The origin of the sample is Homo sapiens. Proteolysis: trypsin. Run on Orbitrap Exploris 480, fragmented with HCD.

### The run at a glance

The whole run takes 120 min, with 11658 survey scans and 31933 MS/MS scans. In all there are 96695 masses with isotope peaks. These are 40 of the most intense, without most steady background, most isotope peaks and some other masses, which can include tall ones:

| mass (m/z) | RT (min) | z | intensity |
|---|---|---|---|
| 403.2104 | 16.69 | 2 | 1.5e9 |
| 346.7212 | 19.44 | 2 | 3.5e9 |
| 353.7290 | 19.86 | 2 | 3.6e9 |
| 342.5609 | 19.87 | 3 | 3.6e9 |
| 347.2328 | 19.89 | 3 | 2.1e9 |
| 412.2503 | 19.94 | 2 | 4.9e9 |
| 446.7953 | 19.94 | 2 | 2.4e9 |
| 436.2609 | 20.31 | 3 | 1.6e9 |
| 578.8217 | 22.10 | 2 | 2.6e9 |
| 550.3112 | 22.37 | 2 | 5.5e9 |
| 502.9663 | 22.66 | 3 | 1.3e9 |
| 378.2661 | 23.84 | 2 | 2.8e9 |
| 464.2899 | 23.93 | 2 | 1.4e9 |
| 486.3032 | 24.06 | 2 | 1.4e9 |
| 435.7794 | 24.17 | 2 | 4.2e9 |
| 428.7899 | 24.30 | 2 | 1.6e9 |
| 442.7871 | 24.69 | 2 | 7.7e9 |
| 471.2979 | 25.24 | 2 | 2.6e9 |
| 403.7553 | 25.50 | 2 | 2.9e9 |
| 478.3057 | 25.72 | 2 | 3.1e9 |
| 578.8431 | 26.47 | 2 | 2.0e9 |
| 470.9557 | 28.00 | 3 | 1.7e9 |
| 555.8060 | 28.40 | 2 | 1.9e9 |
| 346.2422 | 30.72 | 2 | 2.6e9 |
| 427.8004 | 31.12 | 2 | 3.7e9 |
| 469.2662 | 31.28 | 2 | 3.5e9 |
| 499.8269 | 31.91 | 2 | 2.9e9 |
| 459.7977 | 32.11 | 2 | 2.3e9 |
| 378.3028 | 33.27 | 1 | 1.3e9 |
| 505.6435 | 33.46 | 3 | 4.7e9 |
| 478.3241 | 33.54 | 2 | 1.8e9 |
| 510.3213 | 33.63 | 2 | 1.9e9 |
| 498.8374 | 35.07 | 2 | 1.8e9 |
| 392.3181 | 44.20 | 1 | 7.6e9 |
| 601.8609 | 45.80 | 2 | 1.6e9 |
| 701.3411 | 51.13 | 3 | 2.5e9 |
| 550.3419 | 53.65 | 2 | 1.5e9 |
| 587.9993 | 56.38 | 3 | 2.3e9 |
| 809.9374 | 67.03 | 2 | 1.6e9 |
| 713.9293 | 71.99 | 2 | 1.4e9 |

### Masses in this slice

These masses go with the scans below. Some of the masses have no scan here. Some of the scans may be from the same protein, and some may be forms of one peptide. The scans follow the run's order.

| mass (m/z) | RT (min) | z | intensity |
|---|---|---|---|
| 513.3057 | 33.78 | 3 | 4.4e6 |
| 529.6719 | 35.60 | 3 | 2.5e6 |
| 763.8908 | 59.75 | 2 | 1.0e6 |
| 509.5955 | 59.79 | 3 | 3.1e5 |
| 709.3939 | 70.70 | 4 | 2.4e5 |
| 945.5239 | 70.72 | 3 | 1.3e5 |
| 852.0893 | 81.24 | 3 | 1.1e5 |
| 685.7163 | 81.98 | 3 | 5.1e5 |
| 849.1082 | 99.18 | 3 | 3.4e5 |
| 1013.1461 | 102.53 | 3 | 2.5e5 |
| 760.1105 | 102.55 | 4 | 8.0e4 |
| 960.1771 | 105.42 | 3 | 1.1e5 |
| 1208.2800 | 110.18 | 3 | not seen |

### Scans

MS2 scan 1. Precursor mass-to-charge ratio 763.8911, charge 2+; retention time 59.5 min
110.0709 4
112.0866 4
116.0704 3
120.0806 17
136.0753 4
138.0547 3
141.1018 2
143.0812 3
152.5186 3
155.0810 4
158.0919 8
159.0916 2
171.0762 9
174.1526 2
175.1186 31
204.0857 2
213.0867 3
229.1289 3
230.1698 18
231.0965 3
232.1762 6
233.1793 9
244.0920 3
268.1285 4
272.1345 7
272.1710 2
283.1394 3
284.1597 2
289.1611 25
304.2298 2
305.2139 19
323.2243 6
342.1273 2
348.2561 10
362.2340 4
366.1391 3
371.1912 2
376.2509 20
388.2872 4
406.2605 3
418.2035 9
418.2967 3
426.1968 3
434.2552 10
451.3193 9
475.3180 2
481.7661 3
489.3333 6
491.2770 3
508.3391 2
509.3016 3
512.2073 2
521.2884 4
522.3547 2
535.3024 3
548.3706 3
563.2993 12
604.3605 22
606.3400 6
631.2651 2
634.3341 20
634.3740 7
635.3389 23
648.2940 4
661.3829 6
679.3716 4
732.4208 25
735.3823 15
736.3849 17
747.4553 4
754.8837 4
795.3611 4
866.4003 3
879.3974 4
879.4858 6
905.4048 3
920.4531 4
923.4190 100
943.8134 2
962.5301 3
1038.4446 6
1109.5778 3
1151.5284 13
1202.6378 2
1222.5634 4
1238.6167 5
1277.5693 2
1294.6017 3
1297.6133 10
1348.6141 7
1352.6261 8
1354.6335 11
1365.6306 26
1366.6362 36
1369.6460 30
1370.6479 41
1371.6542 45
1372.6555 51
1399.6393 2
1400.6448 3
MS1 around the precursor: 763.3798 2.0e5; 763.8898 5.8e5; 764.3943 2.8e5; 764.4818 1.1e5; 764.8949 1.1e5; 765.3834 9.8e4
Fragment assignments: y1 at 175.1186; y2 at 289.1611; y3 at 418.2035; y5 at 648.2940; y6 at 795.3611; y7 at 866.4003; y8 at 923.4190; y9 at 1038.4446; y10 at 1151.5284; b1 at 376.2509; b2 at 489.3333; b3 at 604.3605; b4 at 661.3829; b5 at 732.4208; b6 at 879.4858; b8 at 1109.5778; b9 at 1238.6167; y1-NH3 at 158.0919; y2-NH3 at 272.1345; y5-NH3 at 631.2651; y8-H2O at 905.4048; b7-H2O at 962.5301; a1 at 348.2561; precursor-H2O++ at 754.8837; DGA internal at 244.0920; imm(R-NH3) at 112.0866; imm(F) at 120.0806; tag ion at 305.2139
Proposed peptide: [TMTpro]-ALDGAFTEENR
Confidence in the match: almost certain
Competing matches: none in contention
Protein: Talin-1 (TLN1, Q9Y490)

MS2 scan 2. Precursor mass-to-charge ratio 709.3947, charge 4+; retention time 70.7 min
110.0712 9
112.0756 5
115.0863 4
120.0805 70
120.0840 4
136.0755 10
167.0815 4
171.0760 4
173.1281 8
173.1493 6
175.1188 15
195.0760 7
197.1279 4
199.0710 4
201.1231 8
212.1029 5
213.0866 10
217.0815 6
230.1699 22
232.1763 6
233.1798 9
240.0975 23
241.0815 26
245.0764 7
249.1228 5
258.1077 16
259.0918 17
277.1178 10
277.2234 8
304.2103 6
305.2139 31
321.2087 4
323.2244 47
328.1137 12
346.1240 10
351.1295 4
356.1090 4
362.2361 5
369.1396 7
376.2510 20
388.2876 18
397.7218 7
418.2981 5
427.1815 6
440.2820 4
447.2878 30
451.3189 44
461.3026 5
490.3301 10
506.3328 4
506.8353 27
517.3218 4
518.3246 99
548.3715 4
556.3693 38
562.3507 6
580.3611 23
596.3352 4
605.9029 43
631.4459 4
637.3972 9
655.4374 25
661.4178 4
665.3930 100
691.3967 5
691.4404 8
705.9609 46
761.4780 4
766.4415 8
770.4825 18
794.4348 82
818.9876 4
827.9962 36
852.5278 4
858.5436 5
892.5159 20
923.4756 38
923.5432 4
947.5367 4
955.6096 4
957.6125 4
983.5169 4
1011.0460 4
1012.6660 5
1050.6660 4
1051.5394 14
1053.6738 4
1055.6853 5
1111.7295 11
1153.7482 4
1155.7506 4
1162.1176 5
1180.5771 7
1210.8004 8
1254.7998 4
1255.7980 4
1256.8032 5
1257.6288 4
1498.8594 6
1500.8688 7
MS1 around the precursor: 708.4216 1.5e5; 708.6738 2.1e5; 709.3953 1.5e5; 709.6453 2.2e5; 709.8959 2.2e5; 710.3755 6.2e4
Fragment assignments: y1 at 451.3189; y2 at 580.3611; y3 at 1012.6660; y3++ at 506.8353; y4 at 1111.7295; y4++ at 556.3693; y5 at 1210.8004; y5++ at 605.9029; y6++ at 655.4374; y7++ at 705.9609; y8++ at 770.4825; y9++ at 827.9962; y10++ at 892.5159; b1 at 376.2510; b2 at 447.2878; b3 at 518.3246; b4 at 665.3930; b5 at 794.4348; b6 at 923.4756; b7 at 1051.5394; b8 at 1180.5771; y2-H2O at 562.3507; y8-H2O++ at 761.4780; y9-H2O++ at 818.9876; y11-H2O++ at 947.5367; a3 at 490.3301; a4 at 637.3972; a5 at 766.4415; TV-CO internal at 173.1281; TV internal at 201.1231; EN[Deamidated]-CO internal at 217.0815; EQ-H2O internal at 240.0975; EE-H2O internal at 241.0815; EN[Deamidated] internal at 245.0764; FE-CO internal at 249.1228; EQ internal at 258.1077; EE internal at 259.0918; FE internal at 277.1178; N[Deamidated]ET-H2O internal at 328.1137; N[Deamidated]ET internal at 346.1240; VVK[TMTpro] internal at 631.4459; VK[TMTpro]E internal at 661.4178; imm(F) at 120.0805; tag ion at 305.2139
Proposed peptide: [TMTpro]-AAAFEEQEN[Deamidated]ETVVVK[TMTpro]EK[TMTpro]
Confidence in the match: highly likely
Competing matches: none in contention
Protein: Talin-1 (TLN1, Q9Y490)

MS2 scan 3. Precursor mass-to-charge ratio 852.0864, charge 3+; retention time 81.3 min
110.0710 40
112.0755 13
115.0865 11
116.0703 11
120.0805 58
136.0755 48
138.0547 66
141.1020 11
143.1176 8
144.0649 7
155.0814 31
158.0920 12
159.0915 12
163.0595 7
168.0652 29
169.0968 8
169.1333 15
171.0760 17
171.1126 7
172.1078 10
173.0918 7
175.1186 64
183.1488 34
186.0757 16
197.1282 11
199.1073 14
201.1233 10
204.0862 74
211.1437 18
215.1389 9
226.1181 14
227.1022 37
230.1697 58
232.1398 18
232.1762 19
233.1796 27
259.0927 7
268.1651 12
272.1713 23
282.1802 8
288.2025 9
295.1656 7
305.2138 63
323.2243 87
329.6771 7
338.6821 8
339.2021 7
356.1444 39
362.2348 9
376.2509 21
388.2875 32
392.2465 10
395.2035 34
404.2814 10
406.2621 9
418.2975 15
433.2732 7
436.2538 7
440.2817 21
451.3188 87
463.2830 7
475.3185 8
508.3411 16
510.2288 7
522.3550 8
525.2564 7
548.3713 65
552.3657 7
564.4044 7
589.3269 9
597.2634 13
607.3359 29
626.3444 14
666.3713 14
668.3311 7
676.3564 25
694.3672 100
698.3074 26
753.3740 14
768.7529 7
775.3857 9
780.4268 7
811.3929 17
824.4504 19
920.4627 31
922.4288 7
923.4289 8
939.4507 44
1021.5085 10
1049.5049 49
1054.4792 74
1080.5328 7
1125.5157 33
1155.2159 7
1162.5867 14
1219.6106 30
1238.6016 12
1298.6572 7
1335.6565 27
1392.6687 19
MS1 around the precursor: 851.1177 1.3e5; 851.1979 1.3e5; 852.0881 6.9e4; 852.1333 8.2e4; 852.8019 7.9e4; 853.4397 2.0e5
Fragment assignments: y1 at 175.1186; y2 at 232.1398; y3 at 395.2035; y4 at 510.2288; y5 at 597.2634; y6 at 698.3074; y7 at 811.3929; y8 at 939.4507; y9 at 1054.4792; y10 at 1125.5157; y11 at 1238.6016; y12 at 1335.6565; y12++ at 668.3311; y13 at 1392.6687; b1 at 392.2465; b3 at 607.3359; b4 at 694.3672; b6 at 920.4627; b7 at 1049.5049; b8 at 1162.5867; b9 at 1219.6106; y1-NH3 at 158.0920; y8-NH3 at 922.4288; b3-H2O at 589.3269; b4-H2O at 676.3564; b10-H2O at 1298.6572; a4 at 666.3713; a7 at 1021.5085; LGP internal at 268.1651; PLA internal at 282.1802; GPLA internal at 339.2021; PEE internal at 356.1444; imm(Y) at 136.0755; tag ion at 305.2138; y8-NH3 isotope at 923.4289
Proposed peptide: [TMTpro]-SNTSPEELGPLAN[Deamidated]QLTSDYGR
Confidence in the match: almost certain
Competing matches: none in contention
Protein: Talin-1 (TLN1, Q9Y490)

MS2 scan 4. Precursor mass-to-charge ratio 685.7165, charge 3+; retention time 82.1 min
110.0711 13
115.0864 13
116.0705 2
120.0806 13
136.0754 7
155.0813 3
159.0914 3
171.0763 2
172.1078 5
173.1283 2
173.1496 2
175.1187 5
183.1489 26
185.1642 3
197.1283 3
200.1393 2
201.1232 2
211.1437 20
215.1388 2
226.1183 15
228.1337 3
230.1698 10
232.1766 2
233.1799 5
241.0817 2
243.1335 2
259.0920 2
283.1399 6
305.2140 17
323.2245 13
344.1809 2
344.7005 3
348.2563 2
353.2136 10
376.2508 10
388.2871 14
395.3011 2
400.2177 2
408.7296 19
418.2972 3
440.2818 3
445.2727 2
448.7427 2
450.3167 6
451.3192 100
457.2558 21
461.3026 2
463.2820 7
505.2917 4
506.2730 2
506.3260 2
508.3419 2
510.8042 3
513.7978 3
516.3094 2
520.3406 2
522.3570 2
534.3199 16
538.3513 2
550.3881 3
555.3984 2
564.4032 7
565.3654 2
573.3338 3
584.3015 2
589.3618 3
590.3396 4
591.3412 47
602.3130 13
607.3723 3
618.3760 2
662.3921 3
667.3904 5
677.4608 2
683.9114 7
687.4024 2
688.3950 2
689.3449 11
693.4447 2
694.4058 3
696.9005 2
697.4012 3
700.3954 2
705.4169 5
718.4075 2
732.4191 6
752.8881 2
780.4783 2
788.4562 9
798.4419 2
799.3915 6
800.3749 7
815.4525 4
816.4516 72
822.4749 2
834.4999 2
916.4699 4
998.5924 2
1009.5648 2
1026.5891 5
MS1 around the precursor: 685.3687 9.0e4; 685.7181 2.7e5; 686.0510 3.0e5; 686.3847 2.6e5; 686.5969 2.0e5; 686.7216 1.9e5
Fragment assignments: y1 at 451.3192; y2 at 602.3130; y3 at 689.3449; y5 at 916.4699; b1 at 376.2508; b2 at 463.2820; b3 at 534.3199; b4 at 591.3412; b5 at 688.3950; b6 at 816.4516; b8 at 1026.5891; y2-H2O at 584.3015; y4-H2O at 799.3915; y4-NH3 at 800.3749; y6-H2O++ at 506.2730; b2-H2O at 445.2727; b3-H2O at 516.3094; b4-H2O at 573.3338; b6-H2O at 798.4419; b8-NH3 at 1009.5648; a1 at 348.2563; a3 at 506.3260; a6 at 788.4562; a8 at 998.5924; GP internal at 155.0813; PL-CO internal at 183.1489; VQ-CO internal at 200.1393; PL internal at 211.1437; PQ internal at 226.1183; VQ internal at 228.1337; GPQ internal at 283.1399; tag ion at 305.2140
Proposed peptide: [TMTpro]-ASAGPQPLLVQSC[Trioxidation]K[TMTpro]
Confidence in the match: highly likely
Competing matches: none in contention
Protein: Talin-1 (TLN1, Q9Y490)

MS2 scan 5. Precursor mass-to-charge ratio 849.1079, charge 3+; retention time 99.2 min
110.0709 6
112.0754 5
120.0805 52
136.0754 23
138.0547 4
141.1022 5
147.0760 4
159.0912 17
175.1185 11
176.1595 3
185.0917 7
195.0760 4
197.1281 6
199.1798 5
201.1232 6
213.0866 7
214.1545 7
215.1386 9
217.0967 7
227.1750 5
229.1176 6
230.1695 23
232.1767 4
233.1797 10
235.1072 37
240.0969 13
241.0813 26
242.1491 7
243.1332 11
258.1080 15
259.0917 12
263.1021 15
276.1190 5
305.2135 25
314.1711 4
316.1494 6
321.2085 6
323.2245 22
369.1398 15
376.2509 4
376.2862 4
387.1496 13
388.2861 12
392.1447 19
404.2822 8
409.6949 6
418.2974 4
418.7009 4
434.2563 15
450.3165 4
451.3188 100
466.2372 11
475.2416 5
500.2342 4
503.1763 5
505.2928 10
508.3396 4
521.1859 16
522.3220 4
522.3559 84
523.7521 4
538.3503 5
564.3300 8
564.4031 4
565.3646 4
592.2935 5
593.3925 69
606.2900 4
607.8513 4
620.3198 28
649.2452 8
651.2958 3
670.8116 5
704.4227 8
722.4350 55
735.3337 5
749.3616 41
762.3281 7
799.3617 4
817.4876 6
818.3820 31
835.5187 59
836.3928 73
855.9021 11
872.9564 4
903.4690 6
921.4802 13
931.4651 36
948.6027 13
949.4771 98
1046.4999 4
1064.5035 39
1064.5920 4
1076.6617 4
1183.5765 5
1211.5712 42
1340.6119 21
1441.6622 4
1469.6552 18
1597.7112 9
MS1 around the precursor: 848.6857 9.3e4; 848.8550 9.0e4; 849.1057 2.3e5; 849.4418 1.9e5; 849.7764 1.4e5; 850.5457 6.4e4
Fragment assignments: y1 at 451.3188; y2 at 522.3559; y3 at 593.3925; y4 at 722.4350; y5 at 835.5187; y6 at 948.6027; y7 at 1076.6617; b1 at 434.2563; b2 at 505.2928; b3 at 620.3198; b4 at 749.3616; b5 at 836.3928; b6 at 949.4771; b7 at 1064.5035; b8 at 1211.5712; b9 at 1340.6119; b10 at 1469.6552; b11 at 1597.7112; y4-H2O at 704.4227; b5-H2O at 818.3820; b6-H2O at 931.4651; b7-H2O at 1046.4999; a6 at 921.4802; a8 at 1183.5765; a10 at 1441.6622; IL-CO internal at 199.1798; SL internal at 201.1232; QI-CO internal at 214.1545; LE-CO internal at 215.1386; IL internal at 227.1750; LN[Deamidated] internal at 229.1176; N[Deamidated]F-CO internal at 235.1072; EQ-H2O internal at 240.0969; EE-H2O internal at 241.0813; QI internal at 242.1491; LE internal at 243.1332; EQ internal at 258.1080; EE internal at 259.0917; N[Deamidated]F internal at 263.1021; LEA internal at 314.1711; SLN[Deamidated] internal at 316.1494; EEQ-H2O internal at 369.1398; EEQ internal at 387.1496; N[Deamidated]FE internal at 392.1447; EEQI internal at 500.2342; N[Deamidated]FEE internal at 521.1859; imm(F) at 120.0805; tag ion at 305.2135
Proposed peptide: [TMTpro]-EADESLN[Deamidated]FEEQILEAAK[TMTpro]
Confidence in the match: almost certain
Competing matches: none in contention
Protein: Talin-1 (TLN1, Q9Y490)

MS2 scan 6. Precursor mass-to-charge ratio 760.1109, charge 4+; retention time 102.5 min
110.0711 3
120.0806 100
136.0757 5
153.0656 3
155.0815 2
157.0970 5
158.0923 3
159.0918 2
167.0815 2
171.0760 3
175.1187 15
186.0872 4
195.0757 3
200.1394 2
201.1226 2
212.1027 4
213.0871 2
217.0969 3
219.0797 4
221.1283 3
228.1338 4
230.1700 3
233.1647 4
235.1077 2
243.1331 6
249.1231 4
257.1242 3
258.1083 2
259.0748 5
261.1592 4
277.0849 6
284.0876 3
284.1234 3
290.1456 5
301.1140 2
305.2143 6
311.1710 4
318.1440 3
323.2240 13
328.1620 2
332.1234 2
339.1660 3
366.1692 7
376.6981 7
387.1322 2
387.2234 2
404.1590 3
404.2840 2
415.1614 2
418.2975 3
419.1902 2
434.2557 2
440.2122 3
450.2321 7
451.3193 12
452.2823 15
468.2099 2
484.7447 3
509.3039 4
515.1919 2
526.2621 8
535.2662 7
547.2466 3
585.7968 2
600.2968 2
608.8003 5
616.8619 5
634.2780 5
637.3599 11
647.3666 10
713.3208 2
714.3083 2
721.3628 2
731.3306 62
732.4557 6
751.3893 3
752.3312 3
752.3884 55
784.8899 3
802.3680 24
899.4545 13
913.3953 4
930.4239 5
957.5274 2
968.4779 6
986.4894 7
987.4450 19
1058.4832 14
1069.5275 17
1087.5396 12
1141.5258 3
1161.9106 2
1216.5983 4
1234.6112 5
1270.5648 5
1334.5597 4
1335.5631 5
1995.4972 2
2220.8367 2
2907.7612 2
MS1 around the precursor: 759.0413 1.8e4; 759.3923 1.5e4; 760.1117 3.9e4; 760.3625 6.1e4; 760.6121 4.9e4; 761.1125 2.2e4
Fragment assignments: y1 at 175.1187; y2 at 290.1456; y3 at 419.1902; y4 at 547.2466; y5 at 634.2780; y6 at 731.3306; y6++ at 366.1692; y7 at 802.3680; y8 at 930.4239; y9 at 987.4450; y10 at 1058.4832; y12 at 1334.5597; b1 at 452.2823; b2 at 509.3039; b3 at 637.3599; b4 at 752.3884; b5 at 899.4545; b6 at 986.4894; b7 at 1087.5396; b8 at 1234.6112; y1-NH3 at 158.0923; y6-H2O at 713.3208; y6-NH3 at 714.3083; y8-NH3 at 913.3953; y11-CH4SO at 1141.5258; y12-CH4SO at 1270.5648; b6-H2O at 968.4779; b7-H2O at 1069.5275; b8-H2O at 1216.5983; GV internal at 157.0970; GQ internal at 186.0872; FS-H2O internal at 217.0969; M[Oxidation]A internal at 219.0797; TF-CO internal at 221.1283; AGV internal at 228.1338; FL-CO internal at 233.1647; FS internal at 235.1077; LE internal at 243.1331; TF internal at 249.1231; AGQ internal at 257.1242; QE internal at 258.1083; EM[Oxidation]-H2O internal at 259.0748; FL internal at 261.1592; EM[Oxidation] internal at 277.0849; GQD internal at 301.1140; AGQA internal at 328.1620; M[Oxidation]AGQ internal at 404.1590; imm(F) at 120.0806; tag ion at 305.2143; y12 isotope at 1335.5631
Proposed peptide: [TMTpro]-FGQDFSTFLEAGVEM[Oxidation]AGQAPSQEDR
Confidence in the match: almost certain
Competing matches: none in contention
Protein: Talin-1 (TLN1, Q9Y490)

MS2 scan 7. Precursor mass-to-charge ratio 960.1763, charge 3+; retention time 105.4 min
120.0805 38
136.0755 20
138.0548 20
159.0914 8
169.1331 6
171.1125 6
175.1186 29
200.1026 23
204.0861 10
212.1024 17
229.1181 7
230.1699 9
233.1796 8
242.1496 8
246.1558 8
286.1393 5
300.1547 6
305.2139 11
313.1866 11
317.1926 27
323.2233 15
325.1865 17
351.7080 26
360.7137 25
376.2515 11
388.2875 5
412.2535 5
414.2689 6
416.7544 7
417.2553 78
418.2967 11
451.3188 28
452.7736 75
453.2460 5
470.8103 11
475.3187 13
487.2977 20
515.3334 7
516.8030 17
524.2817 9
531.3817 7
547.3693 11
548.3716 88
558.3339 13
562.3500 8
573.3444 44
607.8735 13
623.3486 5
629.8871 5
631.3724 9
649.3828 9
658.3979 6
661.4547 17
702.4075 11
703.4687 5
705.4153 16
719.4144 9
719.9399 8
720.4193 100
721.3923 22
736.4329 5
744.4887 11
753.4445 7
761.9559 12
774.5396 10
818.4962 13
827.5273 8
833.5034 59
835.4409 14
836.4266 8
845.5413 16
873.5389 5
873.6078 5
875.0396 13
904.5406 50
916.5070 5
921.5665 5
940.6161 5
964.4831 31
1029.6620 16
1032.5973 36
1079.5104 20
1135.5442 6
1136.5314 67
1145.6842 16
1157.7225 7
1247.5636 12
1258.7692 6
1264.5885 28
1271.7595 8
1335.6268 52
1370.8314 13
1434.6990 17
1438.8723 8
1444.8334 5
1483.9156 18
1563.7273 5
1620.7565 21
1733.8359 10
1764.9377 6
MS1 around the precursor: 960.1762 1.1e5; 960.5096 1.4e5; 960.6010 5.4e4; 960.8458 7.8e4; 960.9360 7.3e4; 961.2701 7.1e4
Fragment assignments: y1 at 175.1186; y2 at 246.1558; y3 at 317.1926; y5 at 487.2977; y6 at 558.3339; y7 at 721.3923; y8 at 835.4409; y9 at 964.4831; y10 at 1079.5104; y11 at 1136.5314; y12 at 1264.5885; y13 at 1335.6268; y14 at 1434.6990; y15 at 1563.7273; y16 at 1620.7565; y17 at 1733.8359; b1 at 376.2515; b2 at 475.3187; b3 at 562.3500; b4 at 649.3828; b5 at 720.4193; b6 at 833.5034; b7 at 904.5406; b8 at 1032.5973; b9 at 1145.6842; b10 at 1258.7692; b12 at 1444.8334; y12-NH3 at 1247.5636; b4-H2O at 631.3724; b5-H2O at 702.4075; LG internal at 171.1125; AQ internal at 200.1026; EV internal at 229.1181; QL internal at 242.1496; GEV internal at 286.1393; LGE internal at 300.1547; IAQ internal at 313.1866; QLLG internal at 412.2535; imm(Y) at 136.0755; tag ion at 305.2139
Proposed peptide: [TMTpro]-AVSSAIAQLLGEVAQGN[Deamidated]ENYAGIAAR
Confidence in the match: almost certain
Competing matches: none in contention
Protein: Talin-1 (TLN1, Q9Y490)

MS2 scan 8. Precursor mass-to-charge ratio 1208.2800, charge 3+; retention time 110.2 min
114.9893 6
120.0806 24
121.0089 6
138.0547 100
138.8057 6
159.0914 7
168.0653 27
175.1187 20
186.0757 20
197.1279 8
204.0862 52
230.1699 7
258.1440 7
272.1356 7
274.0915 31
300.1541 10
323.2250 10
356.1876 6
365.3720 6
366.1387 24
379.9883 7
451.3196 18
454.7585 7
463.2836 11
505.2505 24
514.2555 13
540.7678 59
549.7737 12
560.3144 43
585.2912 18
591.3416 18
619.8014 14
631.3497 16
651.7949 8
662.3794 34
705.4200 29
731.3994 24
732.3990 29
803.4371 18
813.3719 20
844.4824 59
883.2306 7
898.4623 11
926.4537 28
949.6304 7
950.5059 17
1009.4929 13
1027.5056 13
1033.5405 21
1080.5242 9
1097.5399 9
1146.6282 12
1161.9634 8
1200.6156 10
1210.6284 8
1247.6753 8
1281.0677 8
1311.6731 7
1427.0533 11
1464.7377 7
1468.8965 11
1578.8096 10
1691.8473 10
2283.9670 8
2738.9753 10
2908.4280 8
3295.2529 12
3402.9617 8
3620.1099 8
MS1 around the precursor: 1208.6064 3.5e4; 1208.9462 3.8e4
Fragment assignments: y1 at 175.1187; y5 at 560.3144; y6 at 631.3497; y7 at 732.3990; y8 at 803.4371; y9 at 950.5059; y10 at 1097.5399; y11 at 1210.6284; y12 at 1311.6731; b2 at 463.2836; b3 at 591.3416; b4 at 662.3794; b5 at 813.3719; b6 at 926.4537; b7 at 1027.5056; y2-NH3 at 272.1356; y10-CH4SO at 1033.5405; y11-CH4SO at 1146.6282; y12-CH4SO at 1247.6753; b7-H2O at 1009.4929; b8-H2O at 1080.5242; a6 at 898.4623; SAV internal at 258.1440; IAD internal at 300.1541; imm(F) at 120.0806
Proposed peptide: [TMTpro]-GTQAC[Trioxidation]ITAASAVSGIIADLDTTIM[Oxidation]FATAGTLNR
Confidence in the match: about even
Competing matches: none in contention
Protein: Talin-1 (TLN1, Q9Y490), if the peptide is right

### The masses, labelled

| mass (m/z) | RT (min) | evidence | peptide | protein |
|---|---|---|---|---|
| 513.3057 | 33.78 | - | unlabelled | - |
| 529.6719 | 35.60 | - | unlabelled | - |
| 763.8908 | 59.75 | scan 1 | [TMTpro]-ALDGAFTEENR | TLN1 |
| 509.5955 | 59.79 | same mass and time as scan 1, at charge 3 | [TMTpro]-ALDGAFTEENR | TLN1 |
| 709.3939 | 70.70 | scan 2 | [TMTpro]-AAAFEEQEN[Deamidated]ETVVVK[TMTpro]EK[TMTpro] | TLN1 |
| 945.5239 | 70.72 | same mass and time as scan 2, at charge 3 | [TMTpro]-AAAFEEQEN[Deamidated]ETVVVK[TMTpro]EK[TMTpro] | TLN1 |
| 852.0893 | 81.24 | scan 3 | [TMTpro]-SNTSPEELGPLAN[Deamidated]QLTSDYGR | TLN1 |
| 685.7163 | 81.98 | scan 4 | [TMTpro]-ASAGPQPLLVQSC[Trioxidation]K[TMTpro] | TLN1 |
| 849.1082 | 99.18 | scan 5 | [TMTpro]-EADESLN[Deamidated]FEEQILEAAK[TMTpro] | TLN1 |
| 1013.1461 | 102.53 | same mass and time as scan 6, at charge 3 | [TMTpro]-FGQDFSTFLEAGVEM[Oxidation]AGQAPSQEDR | TLN1 |
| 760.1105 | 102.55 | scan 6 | [TMTpro]-FGQDFSTFLEAGVEM[Oxidation]AGQAPSQEDR | TLN1 |
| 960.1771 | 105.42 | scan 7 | [TMTpro]-AVSSAIAQLLGEVAQGN[Deamidated]ENYAGIAAR | TLN1 |
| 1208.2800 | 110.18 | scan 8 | [TMTpro]-GTQAC[Trioxidation]ITAASAVSGIIADLDTTIM[Oxidation]FATAGTLNR (only a guess) | TLN1, if the peptide is right |

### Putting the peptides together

- Scans 1, 2, 3, 4, 5, 6 and 7: 7 peptides of Talin-1 (TLN1, Q9Y490). These scans cover residues 944-957, 1097-1122, 1274-1298, 1545-1555, 1875-1895, 2334-2350 and 2477-2493 of its 2541 residues. Scan 8 may belong here too.